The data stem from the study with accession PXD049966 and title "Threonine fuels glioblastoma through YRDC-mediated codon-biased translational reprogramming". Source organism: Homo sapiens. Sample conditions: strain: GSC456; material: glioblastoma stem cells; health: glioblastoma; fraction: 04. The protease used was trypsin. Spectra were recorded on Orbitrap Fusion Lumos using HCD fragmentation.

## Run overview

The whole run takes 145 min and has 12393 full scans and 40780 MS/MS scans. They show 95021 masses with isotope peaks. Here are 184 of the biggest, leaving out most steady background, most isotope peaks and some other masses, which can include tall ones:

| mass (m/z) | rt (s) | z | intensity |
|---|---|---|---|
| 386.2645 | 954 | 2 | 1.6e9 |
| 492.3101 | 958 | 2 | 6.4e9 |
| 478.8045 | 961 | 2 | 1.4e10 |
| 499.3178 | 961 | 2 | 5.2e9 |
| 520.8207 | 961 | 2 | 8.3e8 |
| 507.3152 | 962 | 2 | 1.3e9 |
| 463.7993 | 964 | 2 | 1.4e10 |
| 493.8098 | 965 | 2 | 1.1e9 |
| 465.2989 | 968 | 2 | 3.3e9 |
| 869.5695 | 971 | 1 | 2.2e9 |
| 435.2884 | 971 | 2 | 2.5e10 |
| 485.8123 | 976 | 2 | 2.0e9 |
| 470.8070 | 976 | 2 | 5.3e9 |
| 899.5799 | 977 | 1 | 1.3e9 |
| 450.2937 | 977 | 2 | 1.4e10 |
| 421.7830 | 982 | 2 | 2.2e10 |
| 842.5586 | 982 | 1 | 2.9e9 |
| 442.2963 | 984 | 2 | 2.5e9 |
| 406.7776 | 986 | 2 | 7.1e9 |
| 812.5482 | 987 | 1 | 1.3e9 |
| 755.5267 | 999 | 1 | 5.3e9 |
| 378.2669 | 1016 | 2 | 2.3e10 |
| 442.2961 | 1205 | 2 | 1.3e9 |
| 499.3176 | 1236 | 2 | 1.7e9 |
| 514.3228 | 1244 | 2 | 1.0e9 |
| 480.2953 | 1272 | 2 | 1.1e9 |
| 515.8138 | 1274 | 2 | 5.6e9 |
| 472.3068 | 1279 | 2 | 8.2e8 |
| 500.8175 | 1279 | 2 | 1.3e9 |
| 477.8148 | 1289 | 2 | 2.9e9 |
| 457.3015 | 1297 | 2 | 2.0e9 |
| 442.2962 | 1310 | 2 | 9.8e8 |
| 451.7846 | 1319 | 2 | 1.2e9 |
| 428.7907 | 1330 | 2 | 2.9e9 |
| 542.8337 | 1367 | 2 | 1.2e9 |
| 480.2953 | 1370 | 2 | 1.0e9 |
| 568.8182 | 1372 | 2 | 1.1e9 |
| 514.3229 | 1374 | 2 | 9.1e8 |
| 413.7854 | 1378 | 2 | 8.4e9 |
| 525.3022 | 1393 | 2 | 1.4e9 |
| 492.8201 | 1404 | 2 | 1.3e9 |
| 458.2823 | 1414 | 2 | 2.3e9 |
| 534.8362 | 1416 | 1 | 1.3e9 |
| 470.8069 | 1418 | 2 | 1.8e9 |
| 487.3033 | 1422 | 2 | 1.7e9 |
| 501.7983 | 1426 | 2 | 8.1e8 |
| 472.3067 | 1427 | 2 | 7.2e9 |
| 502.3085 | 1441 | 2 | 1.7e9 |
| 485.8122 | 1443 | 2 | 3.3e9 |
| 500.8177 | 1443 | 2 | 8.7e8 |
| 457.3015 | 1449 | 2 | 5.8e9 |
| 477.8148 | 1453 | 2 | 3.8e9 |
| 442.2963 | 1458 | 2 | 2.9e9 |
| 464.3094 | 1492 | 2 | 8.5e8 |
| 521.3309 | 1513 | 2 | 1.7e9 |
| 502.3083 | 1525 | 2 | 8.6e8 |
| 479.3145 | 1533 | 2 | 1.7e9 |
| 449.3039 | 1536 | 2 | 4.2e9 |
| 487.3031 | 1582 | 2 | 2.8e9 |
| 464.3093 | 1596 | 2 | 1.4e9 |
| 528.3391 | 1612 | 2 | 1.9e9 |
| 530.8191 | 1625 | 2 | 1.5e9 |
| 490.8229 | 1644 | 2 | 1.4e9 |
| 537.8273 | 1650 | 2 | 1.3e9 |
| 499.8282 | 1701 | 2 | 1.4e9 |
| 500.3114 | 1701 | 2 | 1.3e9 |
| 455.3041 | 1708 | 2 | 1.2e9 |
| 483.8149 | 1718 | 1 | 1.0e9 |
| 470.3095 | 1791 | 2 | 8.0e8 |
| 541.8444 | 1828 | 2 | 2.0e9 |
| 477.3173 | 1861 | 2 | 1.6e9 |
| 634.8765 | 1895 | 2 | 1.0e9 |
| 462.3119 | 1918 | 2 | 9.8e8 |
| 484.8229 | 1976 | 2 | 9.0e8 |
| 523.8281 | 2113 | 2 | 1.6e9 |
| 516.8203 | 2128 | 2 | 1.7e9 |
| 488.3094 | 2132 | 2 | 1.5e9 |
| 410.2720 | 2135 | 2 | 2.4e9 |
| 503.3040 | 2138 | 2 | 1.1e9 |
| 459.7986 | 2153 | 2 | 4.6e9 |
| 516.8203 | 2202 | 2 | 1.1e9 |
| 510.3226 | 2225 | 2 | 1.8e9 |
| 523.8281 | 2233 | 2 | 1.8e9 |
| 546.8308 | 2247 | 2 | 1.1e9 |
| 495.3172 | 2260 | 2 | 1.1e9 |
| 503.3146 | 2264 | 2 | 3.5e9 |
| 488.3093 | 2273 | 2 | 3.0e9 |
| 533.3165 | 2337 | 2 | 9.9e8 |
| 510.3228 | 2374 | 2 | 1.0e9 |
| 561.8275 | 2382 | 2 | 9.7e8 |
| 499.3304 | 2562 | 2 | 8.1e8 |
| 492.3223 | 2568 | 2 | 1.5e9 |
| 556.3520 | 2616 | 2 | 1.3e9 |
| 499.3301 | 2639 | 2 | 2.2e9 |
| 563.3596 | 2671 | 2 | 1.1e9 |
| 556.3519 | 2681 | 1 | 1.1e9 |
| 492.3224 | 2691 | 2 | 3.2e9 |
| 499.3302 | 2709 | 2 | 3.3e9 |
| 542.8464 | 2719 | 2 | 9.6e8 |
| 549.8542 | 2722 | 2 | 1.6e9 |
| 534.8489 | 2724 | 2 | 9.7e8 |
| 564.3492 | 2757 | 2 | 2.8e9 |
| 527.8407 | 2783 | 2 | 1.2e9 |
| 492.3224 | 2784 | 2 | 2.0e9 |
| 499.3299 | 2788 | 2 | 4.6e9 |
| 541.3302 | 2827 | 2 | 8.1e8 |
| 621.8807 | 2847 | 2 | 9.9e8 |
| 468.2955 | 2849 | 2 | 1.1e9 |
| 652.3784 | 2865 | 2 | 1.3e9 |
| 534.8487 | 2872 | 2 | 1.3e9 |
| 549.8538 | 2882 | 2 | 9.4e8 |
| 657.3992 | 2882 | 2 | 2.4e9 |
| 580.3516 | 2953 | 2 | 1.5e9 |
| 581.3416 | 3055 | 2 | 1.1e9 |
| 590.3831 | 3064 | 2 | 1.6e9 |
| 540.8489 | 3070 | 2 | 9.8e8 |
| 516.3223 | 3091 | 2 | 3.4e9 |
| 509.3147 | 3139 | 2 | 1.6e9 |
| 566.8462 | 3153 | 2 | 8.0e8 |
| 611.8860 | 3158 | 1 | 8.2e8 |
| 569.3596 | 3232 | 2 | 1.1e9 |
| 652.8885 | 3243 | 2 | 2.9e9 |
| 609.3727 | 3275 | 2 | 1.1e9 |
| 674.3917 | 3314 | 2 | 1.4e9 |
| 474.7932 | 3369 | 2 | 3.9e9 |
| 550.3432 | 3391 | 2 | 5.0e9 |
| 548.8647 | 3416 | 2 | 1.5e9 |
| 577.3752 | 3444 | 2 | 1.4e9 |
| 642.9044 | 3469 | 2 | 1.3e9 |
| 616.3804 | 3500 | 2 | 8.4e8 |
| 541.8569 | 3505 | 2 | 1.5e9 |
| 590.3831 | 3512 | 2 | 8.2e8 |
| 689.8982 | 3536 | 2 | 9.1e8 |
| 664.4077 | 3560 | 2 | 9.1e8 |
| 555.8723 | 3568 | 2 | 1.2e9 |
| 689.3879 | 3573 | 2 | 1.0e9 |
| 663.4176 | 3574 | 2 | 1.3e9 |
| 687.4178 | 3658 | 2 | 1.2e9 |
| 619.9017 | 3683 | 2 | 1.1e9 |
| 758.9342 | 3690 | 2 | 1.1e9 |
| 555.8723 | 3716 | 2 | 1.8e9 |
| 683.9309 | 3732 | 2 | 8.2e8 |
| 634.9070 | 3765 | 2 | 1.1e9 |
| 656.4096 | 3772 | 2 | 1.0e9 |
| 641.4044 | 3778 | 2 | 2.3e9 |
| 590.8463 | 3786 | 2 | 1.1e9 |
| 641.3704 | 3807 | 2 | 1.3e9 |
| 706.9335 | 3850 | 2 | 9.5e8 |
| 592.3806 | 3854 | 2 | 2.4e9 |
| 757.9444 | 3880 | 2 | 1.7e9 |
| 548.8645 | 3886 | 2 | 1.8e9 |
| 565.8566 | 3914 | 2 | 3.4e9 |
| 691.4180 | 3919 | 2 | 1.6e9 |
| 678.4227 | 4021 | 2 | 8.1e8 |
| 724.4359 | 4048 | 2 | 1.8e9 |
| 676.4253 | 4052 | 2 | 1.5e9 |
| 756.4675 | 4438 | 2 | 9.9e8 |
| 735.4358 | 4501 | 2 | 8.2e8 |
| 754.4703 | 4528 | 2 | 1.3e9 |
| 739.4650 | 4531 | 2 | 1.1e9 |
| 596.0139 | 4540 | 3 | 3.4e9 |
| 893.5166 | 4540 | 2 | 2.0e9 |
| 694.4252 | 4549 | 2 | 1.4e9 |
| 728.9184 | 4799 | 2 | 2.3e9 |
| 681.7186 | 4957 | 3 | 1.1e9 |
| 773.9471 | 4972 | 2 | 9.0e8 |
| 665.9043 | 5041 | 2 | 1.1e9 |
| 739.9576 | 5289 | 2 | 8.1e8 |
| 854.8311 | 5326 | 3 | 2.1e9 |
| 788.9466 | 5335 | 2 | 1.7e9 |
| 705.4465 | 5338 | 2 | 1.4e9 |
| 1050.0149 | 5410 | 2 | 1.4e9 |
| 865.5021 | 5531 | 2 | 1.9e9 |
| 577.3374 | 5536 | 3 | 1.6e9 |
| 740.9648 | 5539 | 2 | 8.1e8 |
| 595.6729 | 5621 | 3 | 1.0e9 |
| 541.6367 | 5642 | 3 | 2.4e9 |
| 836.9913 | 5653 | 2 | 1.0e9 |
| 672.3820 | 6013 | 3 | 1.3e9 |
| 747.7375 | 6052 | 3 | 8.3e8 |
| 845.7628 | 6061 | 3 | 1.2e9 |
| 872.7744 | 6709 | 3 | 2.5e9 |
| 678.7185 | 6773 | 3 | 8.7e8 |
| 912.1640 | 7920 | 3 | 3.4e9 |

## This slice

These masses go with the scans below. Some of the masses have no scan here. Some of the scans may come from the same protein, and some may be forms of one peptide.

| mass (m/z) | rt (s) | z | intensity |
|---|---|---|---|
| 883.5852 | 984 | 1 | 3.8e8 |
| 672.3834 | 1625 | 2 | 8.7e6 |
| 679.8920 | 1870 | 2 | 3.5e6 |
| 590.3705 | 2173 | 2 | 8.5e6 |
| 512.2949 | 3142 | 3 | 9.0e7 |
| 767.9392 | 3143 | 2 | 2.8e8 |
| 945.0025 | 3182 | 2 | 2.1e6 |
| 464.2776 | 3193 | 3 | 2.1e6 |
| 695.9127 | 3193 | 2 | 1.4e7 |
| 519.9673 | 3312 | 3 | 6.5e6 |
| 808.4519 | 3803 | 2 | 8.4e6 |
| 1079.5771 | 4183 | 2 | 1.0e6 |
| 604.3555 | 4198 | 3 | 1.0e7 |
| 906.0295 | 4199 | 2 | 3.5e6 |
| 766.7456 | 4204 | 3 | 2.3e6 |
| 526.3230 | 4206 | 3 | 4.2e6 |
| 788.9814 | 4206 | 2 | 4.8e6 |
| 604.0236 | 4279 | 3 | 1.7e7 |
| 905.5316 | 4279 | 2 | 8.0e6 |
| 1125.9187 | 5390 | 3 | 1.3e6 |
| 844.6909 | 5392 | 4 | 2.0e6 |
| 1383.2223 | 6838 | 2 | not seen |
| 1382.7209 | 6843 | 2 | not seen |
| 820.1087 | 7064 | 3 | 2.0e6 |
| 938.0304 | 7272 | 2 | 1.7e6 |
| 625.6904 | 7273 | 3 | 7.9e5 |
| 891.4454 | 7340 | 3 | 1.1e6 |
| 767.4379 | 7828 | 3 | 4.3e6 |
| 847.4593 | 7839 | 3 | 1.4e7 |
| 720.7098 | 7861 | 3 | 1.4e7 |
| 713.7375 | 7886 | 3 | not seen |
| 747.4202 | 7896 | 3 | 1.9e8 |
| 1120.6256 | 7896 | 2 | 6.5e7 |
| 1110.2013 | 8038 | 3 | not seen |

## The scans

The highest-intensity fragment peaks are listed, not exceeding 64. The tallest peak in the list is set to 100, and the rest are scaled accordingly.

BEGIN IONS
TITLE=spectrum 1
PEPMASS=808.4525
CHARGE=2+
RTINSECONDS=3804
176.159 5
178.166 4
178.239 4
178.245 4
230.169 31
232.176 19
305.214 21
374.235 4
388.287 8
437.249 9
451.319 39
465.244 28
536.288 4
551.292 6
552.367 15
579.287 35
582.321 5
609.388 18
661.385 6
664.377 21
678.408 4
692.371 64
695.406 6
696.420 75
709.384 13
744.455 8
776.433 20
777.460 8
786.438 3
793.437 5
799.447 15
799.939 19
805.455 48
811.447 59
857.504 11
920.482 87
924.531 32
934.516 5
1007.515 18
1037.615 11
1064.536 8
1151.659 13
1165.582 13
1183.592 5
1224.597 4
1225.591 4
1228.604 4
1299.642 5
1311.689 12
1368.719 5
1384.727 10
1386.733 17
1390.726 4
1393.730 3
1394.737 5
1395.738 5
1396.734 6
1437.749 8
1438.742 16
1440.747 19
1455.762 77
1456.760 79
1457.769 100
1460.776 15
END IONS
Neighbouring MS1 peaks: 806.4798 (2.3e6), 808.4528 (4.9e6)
Matched peaks:
451.319 y(1)+ +K(tmtpro)
552.367 y(2)+ +T
609.388 y(3)+ +G
696.420 y(4)+ +S
811.447 y(5)+ +D
924.531 y(6)+ +I
1037.615 y(7)+ +L
1151.659 y(8)+ +N
465.244 b(1)+ +(tmtpro)-C(cam)
579.287 b(2)+ +N
692.371 b(3)+ +L
805.455 b(4)+ +I
920.482 b(5)+ +D
1007.515 b(6)+ +S
1064.536 b(7)+ +G
1165.582 b(8)+ +T
678.408 y(4)-H2O+
793.437 y(5)-H2O+
437.249 a(1)+
551.292 a(2)+
664.377 a(3)+
777.460 a(4)+
799.447 parent-H2O++
799.939 parent-NH3++
305.214 tag ion
Assignment: (tmtpro)-C(cam)NLIDSGTK(tmtpro) (0.99)
From: Methylmalonate-semialdehyde/malonate-semialdehyde dehydrogenase [acylating], mitochondrial (ALDH6A1, Q02252)

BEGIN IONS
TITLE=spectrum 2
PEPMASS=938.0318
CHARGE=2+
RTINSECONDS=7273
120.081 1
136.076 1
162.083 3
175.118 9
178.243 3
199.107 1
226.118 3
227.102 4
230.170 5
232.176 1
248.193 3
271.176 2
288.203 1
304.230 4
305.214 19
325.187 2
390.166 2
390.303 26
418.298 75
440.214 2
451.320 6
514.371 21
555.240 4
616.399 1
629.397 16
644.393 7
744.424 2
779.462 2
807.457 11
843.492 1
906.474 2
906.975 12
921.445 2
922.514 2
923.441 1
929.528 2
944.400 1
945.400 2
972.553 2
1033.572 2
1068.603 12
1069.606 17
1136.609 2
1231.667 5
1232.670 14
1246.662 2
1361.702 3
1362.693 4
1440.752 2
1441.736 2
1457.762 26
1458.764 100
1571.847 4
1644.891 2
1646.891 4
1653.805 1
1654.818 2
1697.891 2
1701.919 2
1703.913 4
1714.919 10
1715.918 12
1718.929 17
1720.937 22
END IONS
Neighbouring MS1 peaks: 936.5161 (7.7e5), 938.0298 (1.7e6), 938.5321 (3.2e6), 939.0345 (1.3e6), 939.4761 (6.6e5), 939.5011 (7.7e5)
Matched peaks:
175.118 y(1)+ +R
288.203 y(2)+ +L
514.371 y(4)+ +LL
629.397 y(5)+ +D
744.424 y(6)+ +D
843.492 y(7)+ +V
1068.603 y(9)+ +PQ
1231.667 y(10)+ +Y
1457.762 y(12)+ +PE
418.298 b(1)+ +(tmtpro)-L
644.393 b(3)+ +PE
807.457 b(4)+ +Y
1246.662 b(8)+
271.176 y(2)-NH3+
390.303 a(1)+
616.399 a(3)+
779.462 a(4)+
199.107 internal-PE-CO
226.118 internal-PQ
227.102 internal-PE
325.187 internal-PQV
390.166 internal-PEY
440.214 internal-PQVD
555.240 internal-PQVDD
136.076 immonium Y
305.214 tag ion
Assignment: (tmtpro)-LPEYPQVDDLLLR (0.99)
From: Translation initiation factor eIF2B subunit delta (EIF2B4, Q9UI10)

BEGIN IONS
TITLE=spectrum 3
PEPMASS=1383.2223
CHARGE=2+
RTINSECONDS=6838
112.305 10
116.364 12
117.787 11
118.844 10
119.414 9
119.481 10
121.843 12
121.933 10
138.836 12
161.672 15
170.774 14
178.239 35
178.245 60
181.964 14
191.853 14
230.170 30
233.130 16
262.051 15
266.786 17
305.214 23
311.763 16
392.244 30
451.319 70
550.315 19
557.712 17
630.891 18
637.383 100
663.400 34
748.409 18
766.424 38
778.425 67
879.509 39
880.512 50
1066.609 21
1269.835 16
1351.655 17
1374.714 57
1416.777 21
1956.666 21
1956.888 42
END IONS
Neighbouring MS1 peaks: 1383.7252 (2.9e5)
Matched peaks:
451.319 y(1)+ +K(tmtpro)
637.383 y(3)+ +GE
766.424 y(4)+ +E
879.509 y(5)+ +L
392.244 b(1)+ +(tmtpro)-S
550.315 b(3)+ +AS
663.400 b(4)+ +L
778.425 b(5)+ +D
748.409 y(4)-H2O+
305.214 tag ion
880.512 y(5)+ 13C
Assignment: (tmtpro)-SASLDNGGC(cam)ALTTFSVLEGEK(tmtpro) at M+1 (0.85)
From: Sterol O-acyltransferase 1 (SOAT1, P35610)

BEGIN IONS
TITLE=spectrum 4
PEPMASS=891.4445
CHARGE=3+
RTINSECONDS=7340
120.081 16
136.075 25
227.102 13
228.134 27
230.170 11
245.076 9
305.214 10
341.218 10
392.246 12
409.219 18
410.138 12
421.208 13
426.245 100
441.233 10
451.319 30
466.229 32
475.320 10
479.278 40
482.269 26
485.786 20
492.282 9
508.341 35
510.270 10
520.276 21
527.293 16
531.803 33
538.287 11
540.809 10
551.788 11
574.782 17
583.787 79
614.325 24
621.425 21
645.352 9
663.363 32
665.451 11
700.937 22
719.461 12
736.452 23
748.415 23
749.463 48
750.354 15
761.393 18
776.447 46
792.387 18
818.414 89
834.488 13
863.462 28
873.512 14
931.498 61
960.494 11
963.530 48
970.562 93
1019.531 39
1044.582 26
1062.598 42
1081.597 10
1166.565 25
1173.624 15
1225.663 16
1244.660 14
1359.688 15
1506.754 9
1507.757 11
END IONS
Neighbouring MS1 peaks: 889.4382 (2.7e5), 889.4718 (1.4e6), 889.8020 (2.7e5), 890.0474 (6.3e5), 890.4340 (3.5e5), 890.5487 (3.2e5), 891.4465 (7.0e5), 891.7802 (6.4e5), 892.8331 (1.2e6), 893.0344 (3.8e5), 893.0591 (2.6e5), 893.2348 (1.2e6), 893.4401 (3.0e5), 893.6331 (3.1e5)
Matched peaks:
426.245 y(4)+
527.293 y(5)+ +T
614.325 y(6)+ +S
761.393 y(7)+ +F
818.414 y(8)+ +G
931.498 y(9)+ +L
1044.582 y(10)+ +I
1173.624 y(11)+ +E
1244.660 y(12)+ +A
1359.688 y(13)+ +D
1506.754 y(14)+ +F
392.246 b(1)+ +(tmtpro)-S
479.278 b(2)+ +S
663.363 b(4)+ +PS
776.447 b(5)+ +L
1019.531 b(7)+ +DQ
1166.565 b(8)+ +M(ox)
409.219 y(4)-NH3+
510.270 y(5)-NH3+
645.352 b(4)-H2O+
410.138 internal-M(ox)FD
120.081 immonium F
305.214 tag ion
1507.757 y(14)+ 13C
Assignment: (tmtpro)-SSPSLDQM(ox)FDAEILGFSTPPGR (0.99)
From: Protein SYS1 homolog (SYS1, Q8N2H4)

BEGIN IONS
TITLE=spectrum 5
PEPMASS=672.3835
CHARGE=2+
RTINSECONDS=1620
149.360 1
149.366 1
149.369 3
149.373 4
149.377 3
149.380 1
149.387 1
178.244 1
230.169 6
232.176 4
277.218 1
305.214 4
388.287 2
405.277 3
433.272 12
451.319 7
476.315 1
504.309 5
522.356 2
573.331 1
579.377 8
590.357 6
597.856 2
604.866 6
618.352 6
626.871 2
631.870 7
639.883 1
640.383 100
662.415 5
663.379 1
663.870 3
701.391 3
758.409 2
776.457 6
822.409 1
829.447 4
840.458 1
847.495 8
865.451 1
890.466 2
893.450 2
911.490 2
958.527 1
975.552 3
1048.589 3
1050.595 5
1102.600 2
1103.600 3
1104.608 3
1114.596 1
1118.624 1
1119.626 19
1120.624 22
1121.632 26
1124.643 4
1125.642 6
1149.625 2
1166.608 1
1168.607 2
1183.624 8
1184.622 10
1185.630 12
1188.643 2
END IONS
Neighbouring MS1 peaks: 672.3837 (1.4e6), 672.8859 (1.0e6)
Matched peaks:
451.319 y(1)+ +K(tmtpro)
522.356 y(2)+ +A
579.377 y(3)+ +G
840.458 y(5)+ +NM(ox)
911.490 y(6)+ +A
433.272 b(1)+ +(tmtpro)-Q
504.309 b(2)+ +A
618.352 b(3)+ +N
822.409 b(5)+ +M(ox)G
893.450 b(6)+ +A
662.415 y(4)-CH4SO+
776.457 y(5)-CH4SO+
847.495 y(6)-CH4SO+
701.391 b(4)-CH4SO+
758.409 b(5)-CH4SO+
829.447 b(6)-CH4SO+
405.277 a(1)+
476.315 a(2)+
590.357 a(3)+
865.451 a(6)+
640.383 parent-CH4SO++
663.379 parent-H2O++
663.870 parent-NH3++
305.214 tag ion
Assignment: (tmtpro)-QANM(ox)GAK(tmtpro) (0.99)
From: Methylmalonate-semialdehyde/malonate-semialdehyde dehydrogenase [acylating], mitochondrial (ALDH6A1, Q02252) (or a close relative)

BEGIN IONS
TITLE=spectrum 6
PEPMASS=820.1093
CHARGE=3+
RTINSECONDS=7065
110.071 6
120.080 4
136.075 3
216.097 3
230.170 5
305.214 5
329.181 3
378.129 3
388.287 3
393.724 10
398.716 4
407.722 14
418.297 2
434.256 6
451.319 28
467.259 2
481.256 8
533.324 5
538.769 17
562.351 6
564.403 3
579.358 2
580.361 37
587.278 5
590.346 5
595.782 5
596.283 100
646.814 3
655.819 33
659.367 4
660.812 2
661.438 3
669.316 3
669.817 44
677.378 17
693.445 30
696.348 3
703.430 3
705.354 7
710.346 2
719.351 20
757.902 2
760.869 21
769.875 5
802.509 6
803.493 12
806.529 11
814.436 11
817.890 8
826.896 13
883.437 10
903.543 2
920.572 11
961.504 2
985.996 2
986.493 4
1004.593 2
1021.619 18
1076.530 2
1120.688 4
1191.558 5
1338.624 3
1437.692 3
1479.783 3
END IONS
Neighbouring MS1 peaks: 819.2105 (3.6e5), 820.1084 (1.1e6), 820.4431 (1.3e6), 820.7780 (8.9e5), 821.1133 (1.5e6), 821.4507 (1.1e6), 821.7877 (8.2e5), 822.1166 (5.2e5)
Matched peaks:
451.319 y(1)+ +K(tmtpro)
580.361 y(2)+ +E
693.445 y(3)+ +I
806.529 y(4)+ +L
920.572 y(5)+ +N
1021.619 y(6)+ +T
1120.688 y(7)+ +V
434.256 b(1)+ +(tmtpro)-E
533.324 b(2)+ +V
590.346 b(3)+ +G
677.378 b(4)+ +S
814.436 b(5)+ +H
407.722 b(5)++
961.504 b(6)+ +F
481.256 b(6)++
1076.530 b(7)+ +D
538.769 b(7)++
1191.558 b(8)+ +D
596.283 b(8)++
1338.624 b(9)+ +F
669.817 b(9)++
1437.692 b(10)+ +V
719.351 b(10)++
769.875 b(11)++ +T
826.896 b(12)++ +N
883.437 b(13)++ +L
903.543 y(5)-NH3+
1004.593 y(6)-NH3+
659.367 b(4)-H2O+
398.716 b(5)-H2O++
587.278 b(8)-H2O++
660.812 b(9)-H2O++
710.346 b(10)-H2O++
760.869 b(11)-H2O++
817.890 b(12)-H2O++
562.351 a(3)+
216.097 internal-TN
329.181 internal-TNL
378.129 internal-FDD
110.071 immonium H
120.080 immonium F
305.214 tag ion
Assignment: (tmtpro)-EVGSHFDDFVTNLIEK(tmtpro) (0.99)
From: Sterol O-acyltransferase 1 (SOAT1, P35610)

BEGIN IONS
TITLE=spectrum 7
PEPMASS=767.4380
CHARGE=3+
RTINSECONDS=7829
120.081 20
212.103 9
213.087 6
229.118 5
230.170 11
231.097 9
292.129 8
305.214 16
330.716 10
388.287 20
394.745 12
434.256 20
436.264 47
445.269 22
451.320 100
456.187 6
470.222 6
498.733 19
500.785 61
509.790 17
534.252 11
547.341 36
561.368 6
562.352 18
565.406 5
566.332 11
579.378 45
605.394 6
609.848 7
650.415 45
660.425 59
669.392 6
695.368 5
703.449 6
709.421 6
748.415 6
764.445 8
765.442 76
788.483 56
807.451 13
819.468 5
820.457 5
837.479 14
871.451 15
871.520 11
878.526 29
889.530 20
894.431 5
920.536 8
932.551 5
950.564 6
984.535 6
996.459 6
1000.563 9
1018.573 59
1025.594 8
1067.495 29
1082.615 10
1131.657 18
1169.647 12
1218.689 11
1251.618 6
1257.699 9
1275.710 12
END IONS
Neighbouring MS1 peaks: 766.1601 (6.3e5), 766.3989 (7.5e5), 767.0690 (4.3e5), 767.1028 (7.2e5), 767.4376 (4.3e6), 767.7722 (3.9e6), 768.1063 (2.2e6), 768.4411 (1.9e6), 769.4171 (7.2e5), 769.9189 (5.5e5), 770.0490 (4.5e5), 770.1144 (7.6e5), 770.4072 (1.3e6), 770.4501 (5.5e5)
Matched peaks:
451.320 y(1)+ +K(tmtpro)
579.378 y(2)+ +Q
650.415 y(3)+ +A
765.442 y(4)+ +D
878.526 y(5)+ +L
1025.594 y(6)+ +F
1082.615 y(7)+ +G
1169.647 y(8)+ +S
434.256 b(1)+ +(tmtpro)-E
547.341 b(2)+ +L
660.425 b(3)+ +L
788.483 b(4)+ +Q
889.530 b(5)+ +T
1018.573 b(6)+ +E
1131.657 b(7)+ +L
1218.689 b(8)+ +S
1275.710 b(9)+ +G
561.368 y(2)-H2O+
562.352 y(2)-NH3+
748.415 y(4)-NH3+
871.520 b(5)-H2O+
1000.563 b(6)-H2O+
1257.699 b(9)-H2O+
213.087 internal-TE-H2O
229.118 internal-LD
231.097 internal-TE
292.129 internal-SGF
120.081 immonium F
305.214 tag ion
Assignment: (tmtpro)-ELLQTELSGFLDAQK(tmtpro) (0.99)
From: Protein S100-A1 (S100A1, P23297)

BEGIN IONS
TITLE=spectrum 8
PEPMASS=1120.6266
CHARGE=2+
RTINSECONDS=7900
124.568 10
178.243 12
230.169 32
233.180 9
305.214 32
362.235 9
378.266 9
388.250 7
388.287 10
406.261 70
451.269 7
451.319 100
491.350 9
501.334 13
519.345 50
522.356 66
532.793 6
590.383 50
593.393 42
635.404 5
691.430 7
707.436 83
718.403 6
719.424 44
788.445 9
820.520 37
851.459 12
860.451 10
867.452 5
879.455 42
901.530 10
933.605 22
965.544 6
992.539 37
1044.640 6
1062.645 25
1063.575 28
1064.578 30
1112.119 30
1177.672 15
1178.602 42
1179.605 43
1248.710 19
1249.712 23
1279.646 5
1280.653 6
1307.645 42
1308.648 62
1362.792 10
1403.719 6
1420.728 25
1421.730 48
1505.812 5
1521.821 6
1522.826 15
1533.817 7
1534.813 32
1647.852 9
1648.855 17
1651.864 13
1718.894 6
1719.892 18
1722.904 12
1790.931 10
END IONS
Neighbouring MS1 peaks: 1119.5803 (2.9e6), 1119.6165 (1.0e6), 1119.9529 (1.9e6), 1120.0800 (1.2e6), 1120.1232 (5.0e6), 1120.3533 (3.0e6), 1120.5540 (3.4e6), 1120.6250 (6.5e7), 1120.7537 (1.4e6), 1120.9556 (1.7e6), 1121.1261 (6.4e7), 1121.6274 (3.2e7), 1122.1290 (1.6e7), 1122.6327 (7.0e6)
Matched peaks:
451.319 y(1)+ +K(tmtpro)
522.356 y(2)+ +A
593.393 y(3)+ +A
707.436 y(4)+ +N
820.520 y(5)+ +I
933.605 y(6)+ +L
1062.645 y(7)+ +E
1177.672 y(8)+ +D
1248.710 y(9)+ +A
1521.821 y(11)+ +C(cam)L
406.261 b(1)+ +(tmtpro)-T
519.345 b(2)+ +I
590.383 b(3)+ +A
719.424 b(4)+ +E
879.455 b(5)+ +C(cam)
992.539 b(6)+ +L
1063.575 b(7)+ +A
1178.602 b(8)+ +D
1307.645 b(9)+ +E
1420.728 b(10)+ +L
1533.817 b(11)+ +I
1647.852 b(12)+ +N
1718.894 b(13)+ +A
1044.640 y(7)-H2O+
501.334 b(2)-H2O+
378.266 a(1)+
491.350 a(2)+
691.430 a(4)+
851.459 a(5)+
1279.646 a(9)+
1505.812 a(11)+
1112.119 parent-NH3++
305.214 tag ion
1064.578 b(7)+ 13C
1179.605 b(8)+ 13C
1249.712 y(9)+ 13C
1280.653 a(9)+ 13C
1308.648 b(9)+ 13C
Assignment: (tmtpro)-TIAEC(cam)LADELINAAK(tmtpro) (0.99)
From: Small ribosomal subunit protein uS7 (RPS5, P46782)

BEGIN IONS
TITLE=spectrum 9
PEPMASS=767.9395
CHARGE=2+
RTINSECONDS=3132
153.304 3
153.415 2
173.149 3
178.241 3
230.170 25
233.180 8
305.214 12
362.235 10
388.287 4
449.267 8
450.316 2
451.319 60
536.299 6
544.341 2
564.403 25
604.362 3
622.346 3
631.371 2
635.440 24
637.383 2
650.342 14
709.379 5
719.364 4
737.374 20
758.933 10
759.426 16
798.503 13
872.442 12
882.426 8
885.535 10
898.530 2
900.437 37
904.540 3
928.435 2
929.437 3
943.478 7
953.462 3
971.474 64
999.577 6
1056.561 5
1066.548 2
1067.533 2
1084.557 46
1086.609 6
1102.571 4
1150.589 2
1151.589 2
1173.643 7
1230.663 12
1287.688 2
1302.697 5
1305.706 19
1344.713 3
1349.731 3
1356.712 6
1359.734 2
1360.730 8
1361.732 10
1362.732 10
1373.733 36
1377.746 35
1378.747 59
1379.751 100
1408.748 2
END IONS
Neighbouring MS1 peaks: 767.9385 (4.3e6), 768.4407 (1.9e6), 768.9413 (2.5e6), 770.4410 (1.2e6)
Matched peaks:
451.319 y(1)+ +K(tmtpro)
564.403 y(2)+ +I
635.440 y(3)+ +A
798.503 y(4)+ +Y
885.535 y(5)+ +S
999.577 y(6)+ +N
1086.609 y(7)+ +S
1173.643 y(8)+ +S
362.235 b(1)+ +(tmtpro)-G
449.267 b(2)+ +S
536.299 b(3)+ +S
650.342 b(4)+ +N
737.374 b(5)+ +S
900.437 b(6)+ +Y
971.474 b(7)+ +A
1084.557 b(8)+ +I
719.364 b(5)-H2O+
882.426 b(6)-H2O+
953.462 b(7)-H2O+
1066.548 b(8)-H2O+
1067.533 b(8)-NH3+
622.346 a(4)+
709.379 a(5)+
872.442 a(6)+
943.478 a(7)+
1056.561 a(8)+
758.933 parent-H2O++
759.426 parent-NH3++
305.214 tag ion
Assignment: (tmtpro)-GSSNSYAIK(tmtpro) (0.99)
From: Small ribosomal subunit protein uS7 (RPS5, P46782)

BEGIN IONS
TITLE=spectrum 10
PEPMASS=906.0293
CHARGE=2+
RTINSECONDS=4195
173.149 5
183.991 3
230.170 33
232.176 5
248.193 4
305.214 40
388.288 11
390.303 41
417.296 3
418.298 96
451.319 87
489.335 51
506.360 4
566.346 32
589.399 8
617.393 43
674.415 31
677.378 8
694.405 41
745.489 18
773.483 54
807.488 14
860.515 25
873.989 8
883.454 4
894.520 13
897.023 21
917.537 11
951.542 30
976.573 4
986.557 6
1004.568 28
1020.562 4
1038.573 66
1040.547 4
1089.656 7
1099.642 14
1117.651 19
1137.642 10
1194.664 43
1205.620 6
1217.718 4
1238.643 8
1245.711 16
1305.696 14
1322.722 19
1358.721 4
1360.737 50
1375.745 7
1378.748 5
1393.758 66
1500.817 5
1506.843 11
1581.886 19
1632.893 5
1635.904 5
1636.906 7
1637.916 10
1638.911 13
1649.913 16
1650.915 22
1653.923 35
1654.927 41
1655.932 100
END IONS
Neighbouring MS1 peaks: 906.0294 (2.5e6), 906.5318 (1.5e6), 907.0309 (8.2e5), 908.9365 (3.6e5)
Matched peaks:
451.319 y(1)+ +K(tmtpro)
566.346 y(2)+ +D
694.405 y(3)+ +Q
807.488 y(4)+ +I
894.520 y(5)+ +S
951.542 y(6)+ +G
1038.573 y(7)+ +S
1137.642 y(8)+ +V
1194.664 y(9)+ +G
1322.722 y(10)+ +Q
1393.758 y(11)+ +A
418.298 b(1)+ +(tmtpro)-I
489.335 b(2)+ +A
617.393 b(3)+ +Q
674.415 b(4)+ +G
773.483 b(5)+ +V
860.515 b(6)+ +S
917.537 b(7)+ +G
1004.568 b(8)+ +S
1117.651 b(9)+ +I
1245.711 b(10)+ +Q
1360.737 b(11)+ +D
677.378 y(3)-NH3+
1020.562 y(7)-H2O+
1305.696 y(10)-NH3+
1375.745 y(11)-H2O+
986.557 b(8)-H2O+
1099.642 b(9)-H2O+
390.303 a(1)+
589.399 a(3)+
745.489 a(5)+
976.573 a(8)+
1089.656 a(9)+
1217.718 a(10)+
897.023 parent-H2O++
305.214 tag ion
Assignment: (tmtpro)-IAQGVSGSIQDK(tmtpro) (0.99)
From: Inosine-5'-monophosphate dehydrogenase 1 (IMPDH1, P20839)

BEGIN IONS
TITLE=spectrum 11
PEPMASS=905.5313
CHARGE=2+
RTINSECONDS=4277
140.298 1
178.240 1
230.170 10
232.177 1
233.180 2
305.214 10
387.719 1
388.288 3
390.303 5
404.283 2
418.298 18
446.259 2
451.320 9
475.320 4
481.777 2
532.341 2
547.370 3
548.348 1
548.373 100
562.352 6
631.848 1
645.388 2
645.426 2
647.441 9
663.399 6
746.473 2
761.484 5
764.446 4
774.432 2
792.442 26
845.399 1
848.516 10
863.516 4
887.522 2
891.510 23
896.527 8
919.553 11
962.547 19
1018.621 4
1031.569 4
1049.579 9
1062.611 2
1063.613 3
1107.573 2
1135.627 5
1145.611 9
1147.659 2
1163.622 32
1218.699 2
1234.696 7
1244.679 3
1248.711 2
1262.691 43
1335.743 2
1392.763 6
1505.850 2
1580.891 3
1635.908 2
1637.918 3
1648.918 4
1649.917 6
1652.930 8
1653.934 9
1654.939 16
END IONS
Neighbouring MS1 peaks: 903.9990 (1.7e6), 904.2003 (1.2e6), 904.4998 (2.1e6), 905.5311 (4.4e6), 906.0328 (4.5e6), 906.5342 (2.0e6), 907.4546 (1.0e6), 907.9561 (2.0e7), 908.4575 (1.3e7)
Matched peaks:
451.320 y(1)+ +K(tmtpro)
548.373 y(2)+ +P
647.441 y(3)+ +V
761.484 y(4)+ +N
848.516 y(5)+ +S
919.553 y(6)+ +A
1018.621 y(7)+ +V
1147.659 y(8)+ +E
1248.711 y(9)+ +T
1335.743 y(10)+ +S
1392.763 y(11)+ +G
418.298 b(1)+ +(tmtpro)-L
475.320 b(2)+ +G
562.352 b(3)+ +S
663.399 b(4)+ +T
792.442 b(5)+ +E
891.510 b(6)+ +V
962.547 b(7)+ +A
1049.579 b(8)+ +S
1163.622 b(9)+ +N
1262.691 b(10)+ +V
645.388 b(4)-H2O+
774.432 b(5)-H2O+
1031.569 b(8)-H2O+
1145.611 b(9)-H2O+
1244.679 b(10)-H2O+
390.303 a(1)+
764.446 a(5)+
863.516 a(6)+
1135.627 a(9)+
1234.696 a(10)+
896.527 parent-H2O++
305.214 tag ion
Assignment: (tmtpro)-LGSTEVASNVPK(tmtpro) (0.99)
From: YTH domain-containing family protein 2 (YTHDF2, Q9Y5A9)

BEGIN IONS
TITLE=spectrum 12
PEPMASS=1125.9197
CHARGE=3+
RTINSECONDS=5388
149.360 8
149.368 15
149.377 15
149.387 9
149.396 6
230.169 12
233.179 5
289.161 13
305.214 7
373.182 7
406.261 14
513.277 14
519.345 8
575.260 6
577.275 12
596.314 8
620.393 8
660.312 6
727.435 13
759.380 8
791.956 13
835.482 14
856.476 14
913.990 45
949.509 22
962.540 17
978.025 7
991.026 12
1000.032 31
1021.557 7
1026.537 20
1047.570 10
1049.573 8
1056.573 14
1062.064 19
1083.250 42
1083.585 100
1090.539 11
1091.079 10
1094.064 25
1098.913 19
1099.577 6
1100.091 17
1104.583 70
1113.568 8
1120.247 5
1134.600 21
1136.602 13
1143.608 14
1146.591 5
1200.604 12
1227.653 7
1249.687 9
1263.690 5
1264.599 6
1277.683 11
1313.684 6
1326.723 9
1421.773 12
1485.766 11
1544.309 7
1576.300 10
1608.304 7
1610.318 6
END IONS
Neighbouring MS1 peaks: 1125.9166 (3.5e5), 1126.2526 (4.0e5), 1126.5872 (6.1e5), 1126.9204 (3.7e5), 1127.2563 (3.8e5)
Matched peaks:
577.275 y(5)+
1090.539 y(10)+
1264.599 y(12)+ +SS
406.261 b(1)+ +(tmtpro)-T
519.345 b(2)+ +I
620.393 b(3)+ +T
835.482 b(5)+ +SQ
1021.557 b(6)+ +W
727.435 b(7)++ +K(tmtpro)
791.956 b(8)++ +E
856.476 b(9)++ +E
913.990 b(10)++ +D
949.509 b(11)++ +A
1000.032 b(12)++ +T
1056.573 b(13)++ +L
1100.091 b(14)++ +S
1143.608 b(15)++ +S
1227.653 b(17)++ +PA
1326.723 b(19)++ +VV
513.277 y(5)-CH4SO+
660.312 y(6)-CH4SO+
759.380 y(7)-CH4SO+
1026.537 y(10)-CH4SO+
1113.568 y(11)-CH4SO+
1200.604 y(12)-CH4SO+
1313.684 y(13)-CH4SO+
1485.766 y(15)-CH4SO+
991.026 b(12)-H2O++
1047.570 b(13)-H2O++
1091.079 b(14)-H2O++
1134.600 b(15)-H2O++
1104.583 parent-CH4SO+++
1120.247 parent-NH3+++
305.214 tag ion
Assignment: (tmtpro)-TITSQWK(tmtpro)EEDATLSSPAVVM(ox)PTM(ox)GR (0.99)
From: Methylmalonate-semialdehyde/malonate-semialdehyde dehydrogenase [acylating], mitochondrial (ALDH6A1, Q02252)

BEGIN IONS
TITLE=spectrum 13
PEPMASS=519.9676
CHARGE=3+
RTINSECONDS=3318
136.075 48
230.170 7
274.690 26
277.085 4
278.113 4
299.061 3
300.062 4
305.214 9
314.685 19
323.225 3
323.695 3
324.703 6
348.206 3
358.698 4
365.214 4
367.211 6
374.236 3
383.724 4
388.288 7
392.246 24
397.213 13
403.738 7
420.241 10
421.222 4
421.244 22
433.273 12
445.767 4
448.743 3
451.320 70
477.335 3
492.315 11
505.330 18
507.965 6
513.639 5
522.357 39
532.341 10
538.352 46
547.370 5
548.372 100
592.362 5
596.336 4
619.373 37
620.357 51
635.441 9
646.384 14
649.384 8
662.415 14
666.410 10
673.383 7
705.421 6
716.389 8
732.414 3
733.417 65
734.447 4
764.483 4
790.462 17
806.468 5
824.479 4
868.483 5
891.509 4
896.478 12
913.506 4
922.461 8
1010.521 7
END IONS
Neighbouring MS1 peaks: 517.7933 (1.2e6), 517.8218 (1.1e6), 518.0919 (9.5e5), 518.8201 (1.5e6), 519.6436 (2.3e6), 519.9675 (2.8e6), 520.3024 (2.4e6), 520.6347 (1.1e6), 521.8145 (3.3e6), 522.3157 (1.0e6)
Matched peaks:
451.320 y(1)+ +K(tmtpro)
548.372 y(2)+ +P
274.690 y(2)++
662.415 y(3)+ +N
392.246 b(1)+ +(tmtpro)-S
505.330 b(2)+ +I
619.373 b(3)+ +N
733.417 b(4)+ +N
896.478 b(5)+ +Y
1010.521 b(6)+ +N
716.389 b(4)-NH3+
477.335 a(2)+
705.421 a(4)+
868.483 a(5)+
278.113 internal-NY
136.075 immonium Y
305.214 tag ion
Assignment: (tmtpro)-SINNYNPK(tmtpro) (0.99)
From: YTH domain-containing family protein 2 (YTHDF2, Q9Y5A9)

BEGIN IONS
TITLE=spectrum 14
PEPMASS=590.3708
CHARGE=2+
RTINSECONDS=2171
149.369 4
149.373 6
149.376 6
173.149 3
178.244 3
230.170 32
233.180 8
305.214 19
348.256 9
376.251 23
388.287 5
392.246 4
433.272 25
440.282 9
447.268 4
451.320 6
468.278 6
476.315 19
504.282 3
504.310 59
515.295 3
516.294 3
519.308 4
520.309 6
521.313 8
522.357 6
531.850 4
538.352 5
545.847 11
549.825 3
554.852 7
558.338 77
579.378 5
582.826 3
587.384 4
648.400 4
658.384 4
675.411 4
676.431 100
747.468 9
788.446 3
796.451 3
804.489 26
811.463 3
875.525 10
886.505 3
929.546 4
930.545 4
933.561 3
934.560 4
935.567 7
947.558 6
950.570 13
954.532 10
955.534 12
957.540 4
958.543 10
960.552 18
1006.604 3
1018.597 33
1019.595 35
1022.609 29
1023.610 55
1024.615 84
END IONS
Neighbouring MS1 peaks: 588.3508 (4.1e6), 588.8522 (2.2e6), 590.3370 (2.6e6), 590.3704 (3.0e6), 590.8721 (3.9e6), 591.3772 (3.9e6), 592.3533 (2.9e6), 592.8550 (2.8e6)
Matched peaks:
522.357 y(2)+ +K(tmtpro)A
579.378 y(3)+ +G
676.431 y(4)+ +P
747.468 y(5)+ +A
804.489 y(6)+ +G
376.251 b(1)+ +(tmtpro)-A
433.272 b(2)+ +G
504.310 b(3)+ +A
658.384 b(5)+ +PG
545.847 b(6)++ +K(tmtpro)
348.256 a(1)+
476.315 a(3)+
587.384 internal-PGK(tmtpro)
305.214 tag ion
Assignment: (tmtpro)-AGAPGK(tmtpro)A (0.99)
From: Prefoldin subunit 6 (PFDN6, O15212)

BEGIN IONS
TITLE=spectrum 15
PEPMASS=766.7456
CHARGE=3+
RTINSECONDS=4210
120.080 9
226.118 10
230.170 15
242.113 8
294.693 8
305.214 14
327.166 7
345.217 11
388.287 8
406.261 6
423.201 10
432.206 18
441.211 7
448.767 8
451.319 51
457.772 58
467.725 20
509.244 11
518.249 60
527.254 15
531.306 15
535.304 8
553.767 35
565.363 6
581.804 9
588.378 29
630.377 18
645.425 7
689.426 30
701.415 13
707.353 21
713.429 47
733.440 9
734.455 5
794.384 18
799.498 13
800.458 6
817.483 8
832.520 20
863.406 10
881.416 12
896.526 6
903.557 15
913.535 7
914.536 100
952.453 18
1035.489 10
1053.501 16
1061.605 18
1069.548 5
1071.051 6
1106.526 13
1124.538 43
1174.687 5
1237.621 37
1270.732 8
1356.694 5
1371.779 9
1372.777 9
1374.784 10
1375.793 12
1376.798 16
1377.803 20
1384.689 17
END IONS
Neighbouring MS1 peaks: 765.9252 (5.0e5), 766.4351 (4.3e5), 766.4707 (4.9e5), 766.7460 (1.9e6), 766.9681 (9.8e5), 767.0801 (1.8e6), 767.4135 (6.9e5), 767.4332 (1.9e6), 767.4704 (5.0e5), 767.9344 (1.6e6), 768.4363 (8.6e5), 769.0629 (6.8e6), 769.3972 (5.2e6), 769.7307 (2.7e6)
Matched peaks:
451.319 y(1)+ +K(tmtpro)
588.378 y(2)+ +H
294.693 y(2)++
689.426 y(3)+ +T
345.217 y(3)++
817.483 y(4)+ +Q
914.536 y(5)+ +P
457.772 y(5)++
1061.605 y(6)+ +F
531.306 y(6)++
1174.687 y(7)+ +L
406.261 b(1)+ +(tmtpro)-T
535.304 b(2)+ +E
707.353 b(4)+ +GD
794.384 b(5)+ +S
881.416 b(6)+ +S
952.453 b(7)+ +A
1053.501 b(8)+ +T
1124.538 b(9)+ +A
1237.621 b(10)+ +L
1384.689 b(11)+ +F
800.458 y(4)-NH3+
896.526 y(5)-H2O+
448.767 y(5)-H2O++
863.406 b(6)-H2O+
1035.489 b(8)-H2O+
1106.526 b(9)-H2O+
1356.694 a(11)+
226.118 internal-PQ
327.166 internal-PQT
120.080 immonium F
305.214 tag ion
Assignment: (tmtpro)-TEGDSSATALFPQTHK(tmtpro) (0.99)
From: Ankyrin-2 (ANK2, Q01484)

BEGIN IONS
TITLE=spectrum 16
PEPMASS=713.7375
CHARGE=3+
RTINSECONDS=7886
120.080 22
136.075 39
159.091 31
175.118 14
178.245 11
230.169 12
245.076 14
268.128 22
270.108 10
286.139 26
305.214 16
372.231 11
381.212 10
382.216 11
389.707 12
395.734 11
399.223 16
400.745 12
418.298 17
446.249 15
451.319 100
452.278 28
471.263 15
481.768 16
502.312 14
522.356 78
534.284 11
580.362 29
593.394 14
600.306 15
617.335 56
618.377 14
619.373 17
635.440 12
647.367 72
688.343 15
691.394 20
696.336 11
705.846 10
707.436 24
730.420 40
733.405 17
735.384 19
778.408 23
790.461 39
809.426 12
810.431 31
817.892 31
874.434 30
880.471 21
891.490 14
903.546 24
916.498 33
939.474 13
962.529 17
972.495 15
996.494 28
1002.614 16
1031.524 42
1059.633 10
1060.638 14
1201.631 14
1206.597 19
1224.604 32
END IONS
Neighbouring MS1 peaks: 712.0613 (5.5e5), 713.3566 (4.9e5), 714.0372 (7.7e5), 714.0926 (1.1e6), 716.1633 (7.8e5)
Relative to scan 8, this peptide measures about 101.05 Da lighter. Recurring here: that scan's y(1)+, y(2)+, y(3)+ and y(4)+. Shifted by that mass: scan 8's b(2)+ to 418.298 (b(1)+ here), b(4)+ to 618.377 (b(3)+ here), b(5)+ to 778.408 (b(4)+ here), b(6)+ to 891.490 (b(5)+ here), b(7)+ to 962.529 (b(6)+ here).
Matched peaks:
451.319 y(1)+ +K(tmtpro)
522.356 y(2)+ +A
593.394 y(3)+ +A
707.436 y(4)+ +N
418.298 b(1)+ +(tmtpro)-I
618.377 b(3)+ +AE
778.408 b(4)+ +C(cam)
891.490 b(5)+ +L
962.529 b(6)+ +A
1206.597 b(8)+ +DE
305.214 tag ion
Assignment: (tmtpro)-IAEC(cam)LADELINAAK(tmtpro) (0.99)
From: Small ribosomal subunit protein uS7 (RPS5, P46782)

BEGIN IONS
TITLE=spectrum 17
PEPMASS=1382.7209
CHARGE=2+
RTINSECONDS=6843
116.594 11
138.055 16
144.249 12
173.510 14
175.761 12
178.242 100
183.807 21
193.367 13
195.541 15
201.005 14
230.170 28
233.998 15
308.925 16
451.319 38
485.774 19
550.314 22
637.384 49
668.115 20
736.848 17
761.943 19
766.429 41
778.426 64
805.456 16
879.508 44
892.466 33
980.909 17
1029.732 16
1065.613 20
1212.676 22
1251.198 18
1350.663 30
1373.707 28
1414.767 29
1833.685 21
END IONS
Matched peaks:
451.319 y(1)+ +K(tmtpro)
637.384 y(3)+ +GE
766.429 y(4)+ +E
879.508 y(5)+ +L
1065.613 y(7)+ +SV
1212.676 y(8)+ +F
1414.767 y(10)+ +TT
550.314 b(3)+ +(tmtpro)-SAS
778.426 b(5)+ +LD
892.466 b(6)+ +N
1350.663 b(11)+
1373.707 parent-H2O++
Assignment: (tmtpro)-SASLDNGGC(cam)ALTTFSVLEGEK(tmtpro) (0.99)
From: Sterol O-acyltransferase 1 (SOAT1, P35610)

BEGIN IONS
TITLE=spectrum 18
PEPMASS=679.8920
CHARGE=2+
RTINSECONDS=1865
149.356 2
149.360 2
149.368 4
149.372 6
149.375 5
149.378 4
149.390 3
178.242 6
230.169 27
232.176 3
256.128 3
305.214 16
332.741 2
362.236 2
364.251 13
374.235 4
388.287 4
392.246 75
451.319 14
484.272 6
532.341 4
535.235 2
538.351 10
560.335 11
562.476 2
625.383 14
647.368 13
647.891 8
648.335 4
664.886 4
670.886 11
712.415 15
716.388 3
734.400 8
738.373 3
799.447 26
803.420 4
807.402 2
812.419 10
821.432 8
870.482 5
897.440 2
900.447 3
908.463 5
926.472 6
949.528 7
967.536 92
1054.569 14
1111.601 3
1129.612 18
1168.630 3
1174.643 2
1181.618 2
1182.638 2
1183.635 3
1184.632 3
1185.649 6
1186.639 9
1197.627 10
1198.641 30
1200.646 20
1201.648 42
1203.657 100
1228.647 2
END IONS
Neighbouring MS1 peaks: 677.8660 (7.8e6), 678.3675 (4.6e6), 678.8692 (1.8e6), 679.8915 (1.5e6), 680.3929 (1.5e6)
Matched peaks:
451.319 y(1)+ +K(tmtpro)
538.351 y(2)+ +S
625.383 y(3)+ +S
712.415 y(4)+ +S
799.447 y(5)+ +S
870.482 y(6)+ +A
967.536 y(7)+ +P
484.272 y(7)++
392.246 b(1)+ +(tmtpro)-S
560.335 b(3)+ +PA
647.368 b(4)+ +S
734.400 b(5)+ +S
821.432 b(6)+ +S
908.463 b(7)+ +S
949.528 y(7)-H2O+
716.388 b(5)-H2O+
803.420 b(6)-H2O+
364.251 a(1)+
532.341 a(3)+
670.886 parent-H2O++
256.128 internal-PAS
305.214 tag ion
Assignment: (tmtpro)-SPASSSSK(tmtpro) (0.99)
From: Ankyrin-2 (ANK2, Q01484) (or a close relative)

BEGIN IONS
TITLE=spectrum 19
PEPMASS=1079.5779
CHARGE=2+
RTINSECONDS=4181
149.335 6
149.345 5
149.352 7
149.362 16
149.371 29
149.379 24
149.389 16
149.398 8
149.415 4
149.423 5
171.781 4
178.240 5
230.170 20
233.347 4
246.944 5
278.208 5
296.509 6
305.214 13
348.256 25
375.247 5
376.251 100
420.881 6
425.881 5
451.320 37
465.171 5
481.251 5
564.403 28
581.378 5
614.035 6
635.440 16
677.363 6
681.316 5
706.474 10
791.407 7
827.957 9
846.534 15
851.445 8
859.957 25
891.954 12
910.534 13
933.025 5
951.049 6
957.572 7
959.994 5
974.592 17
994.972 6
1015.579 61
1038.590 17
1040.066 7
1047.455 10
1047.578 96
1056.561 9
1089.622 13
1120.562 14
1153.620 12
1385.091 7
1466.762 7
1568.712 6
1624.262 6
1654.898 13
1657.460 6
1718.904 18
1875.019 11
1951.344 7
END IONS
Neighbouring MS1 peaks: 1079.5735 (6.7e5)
Matched peaks:
451.320 y(1)+ +K(tmtpro)
564.403 y(2)+ +L
635.440 y(3)+ +A
706.474 y(4)+ +A
910.534 y(6)+ +GM(ox)
1038.590 y(7)+ +Q
1153.620 y(8)+ +D
891.954 y(14)++
376.251 b(1)+ +(tmtpro)-A
677.363 b(4)+ +PGM(ox)
791.407 b(5)+ +N
1120.562 b(8)+ +TID
846.534 y(6)-CH4SO+
974.592 y(7)-CH4SO+
1089.622 y(8)-CH4SO+
1718.904 y(14)-CH4SO+
859.957 y(14)-CH4SO++
1056.561 b(8)-CH4SO+
348.256 a(1)+
1047.578 parent-CH4SO++
305.214 tag ion
Assignment: (tmtpro)-APGM(ox)NTIDQGM(ox)AALK(tmtpro) (0.99)
From: YTH domain-containing family protein 2 (YTHDF2, Q9Y5A9)

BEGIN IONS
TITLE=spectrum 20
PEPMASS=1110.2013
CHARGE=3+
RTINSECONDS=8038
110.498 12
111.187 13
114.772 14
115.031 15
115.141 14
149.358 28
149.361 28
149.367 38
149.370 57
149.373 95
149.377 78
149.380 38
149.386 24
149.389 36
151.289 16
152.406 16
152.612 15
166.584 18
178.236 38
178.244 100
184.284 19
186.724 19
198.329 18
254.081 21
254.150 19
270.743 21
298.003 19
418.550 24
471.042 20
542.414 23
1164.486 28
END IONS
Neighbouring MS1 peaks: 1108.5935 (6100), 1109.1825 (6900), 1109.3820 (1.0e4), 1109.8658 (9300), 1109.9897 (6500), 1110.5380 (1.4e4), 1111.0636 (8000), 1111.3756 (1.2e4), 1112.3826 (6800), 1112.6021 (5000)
Matched peaks: none made
Assignment: no reliable match

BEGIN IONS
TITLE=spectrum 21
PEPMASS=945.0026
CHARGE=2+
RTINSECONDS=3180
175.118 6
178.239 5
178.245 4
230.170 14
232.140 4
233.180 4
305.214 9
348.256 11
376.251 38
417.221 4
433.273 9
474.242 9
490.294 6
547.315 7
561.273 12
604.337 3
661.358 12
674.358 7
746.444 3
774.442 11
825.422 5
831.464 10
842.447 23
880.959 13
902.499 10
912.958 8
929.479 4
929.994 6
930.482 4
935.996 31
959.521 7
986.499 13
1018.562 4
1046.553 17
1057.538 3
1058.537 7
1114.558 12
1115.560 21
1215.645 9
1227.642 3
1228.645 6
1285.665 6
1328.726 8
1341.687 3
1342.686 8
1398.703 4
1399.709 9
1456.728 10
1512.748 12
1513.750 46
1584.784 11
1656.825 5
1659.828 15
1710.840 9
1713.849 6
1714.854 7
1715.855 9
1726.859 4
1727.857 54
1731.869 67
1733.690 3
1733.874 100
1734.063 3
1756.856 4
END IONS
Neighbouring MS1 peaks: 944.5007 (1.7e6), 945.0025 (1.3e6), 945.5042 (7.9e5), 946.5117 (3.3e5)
Matched peaks: none made
Assignment: unassigned
A peptide near this m/z would explain some peaks: (tmtpro)-AGGGGGLGAGSPALSGGQGR, 2+, precursor 944.50. Ions: y(1)+ 175.118, y(2)+ 232.140, y(4)+ 417.221, b(2)+ 433.273, y(5)+ 474.242, b(3)+ 490.294, b(4)+ 547.315, y(6)+ 561.273, b(5)+ 604.337, b(6)+ 661.358, y(7)+ 674.358, b(7)+ 774.442, b(8)+ 831.464, y(9)+ 842.447, b(9)+ 902.499, y(10)+ 929.479, b(10)+ 959.521, y(11)+ 986.499, b(11)+ 1046.553, y(12)+ 1057.538, y(13)+ 1114.558, y(14)+ 1227.642, y(16)+ 1341.687, y(17)+ 1398.703, y(19)+ 1512.748

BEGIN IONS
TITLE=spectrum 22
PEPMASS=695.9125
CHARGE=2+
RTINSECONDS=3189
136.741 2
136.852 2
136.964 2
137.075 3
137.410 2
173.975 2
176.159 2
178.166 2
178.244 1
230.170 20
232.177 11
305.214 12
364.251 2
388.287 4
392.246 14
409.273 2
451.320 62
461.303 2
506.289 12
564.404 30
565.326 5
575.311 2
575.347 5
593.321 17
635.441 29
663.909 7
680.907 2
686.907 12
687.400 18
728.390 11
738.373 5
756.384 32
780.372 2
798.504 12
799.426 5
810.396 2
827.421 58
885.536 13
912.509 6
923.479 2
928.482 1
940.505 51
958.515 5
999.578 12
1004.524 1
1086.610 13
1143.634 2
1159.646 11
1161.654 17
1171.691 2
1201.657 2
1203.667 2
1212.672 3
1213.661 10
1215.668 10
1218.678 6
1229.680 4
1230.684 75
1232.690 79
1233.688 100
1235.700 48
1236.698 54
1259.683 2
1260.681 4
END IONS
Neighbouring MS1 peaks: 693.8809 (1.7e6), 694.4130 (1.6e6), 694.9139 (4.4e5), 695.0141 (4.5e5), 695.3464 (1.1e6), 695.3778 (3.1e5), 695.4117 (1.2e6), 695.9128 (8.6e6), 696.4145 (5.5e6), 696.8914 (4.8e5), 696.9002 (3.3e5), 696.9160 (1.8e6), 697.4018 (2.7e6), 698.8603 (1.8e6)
Against scan 9, this peptide measures about 144.05 Da lighter. Recurring here: scan 9's y(1)+, y(2)+, y(3)+, y(4)+, y(5)+ and y(6)+. Moved by the same mass: that scan's b(3)+ to 392.246 (b(1)+ here), b(4)+ to 506.289 (b(2)+ here), b(5)+ to 593.321 (b(3)+ here), b(6)+ to 756.384 (b(4)+ here), b(7)+ to 827.421 (b(5)+ here).
Matched peaks:
451.320 y(1)+ +K(tmtpro)
564.404 y(2)+ +I
635.441 y(3)+ +A
798.504 y(4)+ +Y
885.536 y(5)+ +S
999.578 y(6)+ +N
392.246 b(1)+ +(tmtpro)-S
506.289 b(2)+ +N
593.321 b(3)+ +S
756.384 b(4)+ +Y
827.421 b(5)+ +A
940.505 b(6)+ +I
575.311 b(3)-H2O+
738.373 b(4)-H2O+
810.396 b(5)-NH3+
923.479 b(6)-NH3+
364.251 a(1)+
565.326 a(3)+
728.390 a(4)+
799.426 a(5)+
912.509 a(6)+
686.907 parent-H2O++
687.400 parent-NH3++
305.214 tag ion
Assignment: (tmtpro)-SNSYAIK(tmtpro) (0.99)
From: Small ribosomal subunit protein uS7 (RPS5, P46782)

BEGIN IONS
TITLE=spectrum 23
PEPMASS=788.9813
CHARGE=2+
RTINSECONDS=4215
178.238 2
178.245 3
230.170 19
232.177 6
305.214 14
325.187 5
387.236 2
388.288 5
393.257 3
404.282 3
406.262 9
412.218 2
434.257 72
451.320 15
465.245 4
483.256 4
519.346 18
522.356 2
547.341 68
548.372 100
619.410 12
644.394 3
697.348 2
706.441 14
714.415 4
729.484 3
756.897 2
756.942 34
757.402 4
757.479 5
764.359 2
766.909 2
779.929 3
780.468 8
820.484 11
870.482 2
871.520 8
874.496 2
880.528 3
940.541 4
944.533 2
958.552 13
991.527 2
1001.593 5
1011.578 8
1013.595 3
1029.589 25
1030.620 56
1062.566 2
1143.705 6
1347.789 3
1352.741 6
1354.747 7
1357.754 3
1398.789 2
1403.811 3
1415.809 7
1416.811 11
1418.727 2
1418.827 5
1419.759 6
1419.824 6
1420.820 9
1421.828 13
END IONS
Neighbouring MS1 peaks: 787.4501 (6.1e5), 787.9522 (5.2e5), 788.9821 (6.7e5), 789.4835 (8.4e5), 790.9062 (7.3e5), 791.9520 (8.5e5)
Matched peaks:
451.320 y(1)+ +K(tmtpro)
548.372 y(2)+ +P
619.410 y(3)+ +A
706.441 y(4)+ +S
820.484 y(5)+ +N
1030.620 y(7)+ +PL
1143.705 y(8)+ +I
434.257 b(1)+ +(tmtpro)-E
547.341 b(2)+ +I
644.394 b(3)+ +P
757.479 b(4)+ +L
871.520 b(5)+ +N
958.552 b(6)+ +S
1029.589 b(7)+ +A
1013.595 y(7)-NH3+
940.541 b(6)-H2O+
1011.578 b(7)-H2O+
406.262 a(1)+
519.346 a(2)+
729.484 a(4)+
1001.593 a(7)+
780.468 parent-NH3++
325.187 internal-PLN
412.218 internal-PLNS
483.256 internal-PLNSA
305.214 tag ion
Assignment: (tmtpro)-EIPLNSAPK(tmtpro) (0.99)
From: Protein SYS1 homolog (SYS1, Q8N2H4)

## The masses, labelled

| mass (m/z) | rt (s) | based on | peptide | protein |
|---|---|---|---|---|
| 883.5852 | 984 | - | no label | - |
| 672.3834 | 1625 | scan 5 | (tmtpro)-QANM(ox)GAK(tmtpro) | ALDH6A1 (or a close relative) |
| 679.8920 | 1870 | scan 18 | (tmtpro)-SPASSSSK(tmtpro) | ANK2 (or a close relative) |
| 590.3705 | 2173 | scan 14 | (tmtpro)-AGAPGK(tmtpro)A | PFDN6 |
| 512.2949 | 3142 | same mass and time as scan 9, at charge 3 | (tmtpro)-GSSNSYAIK(tmtpro) | RPS5 |
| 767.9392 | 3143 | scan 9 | (tmtpro)-GSSNSYAIK(tmtpro) | RPS5 |
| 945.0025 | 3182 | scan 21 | no label | - |
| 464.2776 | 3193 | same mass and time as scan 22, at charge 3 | (tmtpro)-SNSYAIK(tmtpro) | RPS5 |
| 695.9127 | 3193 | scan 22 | (tmtpro)-SNSYAIK(tmtpro) | RPS5 |
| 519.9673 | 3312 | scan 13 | (tmtpro)-SINNYNPK(tmtpro) | YTHDF2 |
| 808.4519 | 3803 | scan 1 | (tmtpro)-C(cam)NLIDSGTK(tmtpro) | ALDH6A1 |
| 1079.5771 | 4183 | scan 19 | (tmtpro)-APGM(ox)NTIDQGM(ox)AALK(tmtpro) | YTHDF2 |
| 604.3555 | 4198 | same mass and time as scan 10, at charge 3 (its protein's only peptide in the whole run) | (tmtpro)-IAQGVSGSIQDK(tmtpro) | IMPDH1 (rests on one peptide) |
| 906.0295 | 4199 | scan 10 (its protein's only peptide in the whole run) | (tmtpro)-IAQGVSGSIQDK(tmtpro) | IMPDH1 (rests on one peptide) |
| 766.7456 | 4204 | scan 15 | (tmtpro)-TEGDSSATALFPQTHK(tmtpro) | ANK2 |
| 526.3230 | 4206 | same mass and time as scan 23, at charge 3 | (tmtpro)-EIPLNSAPK(tmtpro) | SYS1 |
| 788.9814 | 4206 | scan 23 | (tmtpro)-EIPLNSAPK(tmtpro) | SYS1 |
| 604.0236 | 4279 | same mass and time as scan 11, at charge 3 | (tmtpro)-LGSTEVASNVPK(tmtpro) | YTHDF2 |
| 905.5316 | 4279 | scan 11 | (tmtpro)-LGSTEVASNVPK(tmtpro) | YTHDF2 |
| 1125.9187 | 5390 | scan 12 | (tmtpro)-TITSQWK(tmtpro)EEDATLSSPAVVM(ox)PTM(ox)GR | ALDH6A1 |
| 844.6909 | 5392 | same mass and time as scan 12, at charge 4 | (tmtpro)-TITSQWK(tmtpro)EEDATLSSPAVVM(ox)PTM(ox)GR | ALDH6A1 |
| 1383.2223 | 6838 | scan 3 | (tmtpro)-SASLDNGGC(cam)ALTTFSVLEGEK(tmtpro) at M+1 | SOAT1 |
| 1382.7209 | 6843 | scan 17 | (tmtpro)-SASLDNGGC(cam)ALTTFSVLEGEK(tmtpro) | SOAT1 |
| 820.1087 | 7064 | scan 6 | (tmtpro)-EVGSHFDDFVTNLIEK(tmtpro) | SOAT1 |
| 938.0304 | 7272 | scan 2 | (tmtpro)-LPEYPQVDDLLLR | EIF2B4 |
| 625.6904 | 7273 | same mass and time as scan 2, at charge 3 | (tmtpro)-LPEYPQVDDLLLR | EIF2B4 |
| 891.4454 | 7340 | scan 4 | (tmtpro)-SSPSLDQM(ox)FDAEILGFSTPPGR | SYS1 |
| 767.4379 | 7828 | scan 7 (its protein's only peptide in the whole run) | (tmtpro)-ELLQTELSGFLDAQK(tmtpro) | S100A1 (rests on one peptide) |
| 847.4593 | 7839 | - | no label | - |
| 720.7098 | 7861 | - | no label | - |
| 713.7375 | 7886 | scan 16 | (tmtpro)-IAEC(cam)LADELINAAK(tmtpro) | RPS5 |
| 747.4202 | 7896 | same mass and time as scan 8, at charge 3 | (tmtpro)-TIAEC(cam)LADELINAAK(tmtpro) | RPS5 |
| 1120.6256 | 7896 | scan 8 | (tmtpro)-TIAEC(cam)LADELINAAK(tmtpro) | RPS5 |
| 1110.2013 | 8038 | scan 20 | no label | - |

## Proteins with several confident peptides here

- Scans 1, 5 and 12: 3 peptides of Methylmalonate-semialdehyde/malonate-semialdehyde dehydrogenase [acylating], mitochondrial (ALDH6A1, Q02252). These scans cover residues 281-287, 368-376 and 511-535 of its 535 residues. 1 of the peptides could also come from a close relative.
- Scans 3, 6 and 17: 2 peptides of Sterol O-acyltransferase 1 (SOAT1, P35610). These scans cover residues 68-104 of its 550 residues.
- Scans 4 and 23: 2 peptides of Protein SYS1 homolog (SYS1, Q8N2H4). These scans cover residues 43-64 and 145-153 of its 156 residues.
- Scans 8, 9, 16 and 22: 4 peptides of Small ribosomal subunit protein uS7 (RPS5, P46782). These scans cover residues 168-191 of its 204 residues.
- Scans 11, 13 and 19: 3 peptides of YTH domain-containing family protein 2 (YTHDF2, Q9Y5A9). These scans cover residues 179-205 and 394-401 of its 579 residues.
- Scans 15 and 18: 2 peptides of Ankyrin-2 (ANK2, Q01484). These scans cover residues 1867-1874 and 3731-3746 of its 3957 residues. 1 of the peptides could also come from a close relative.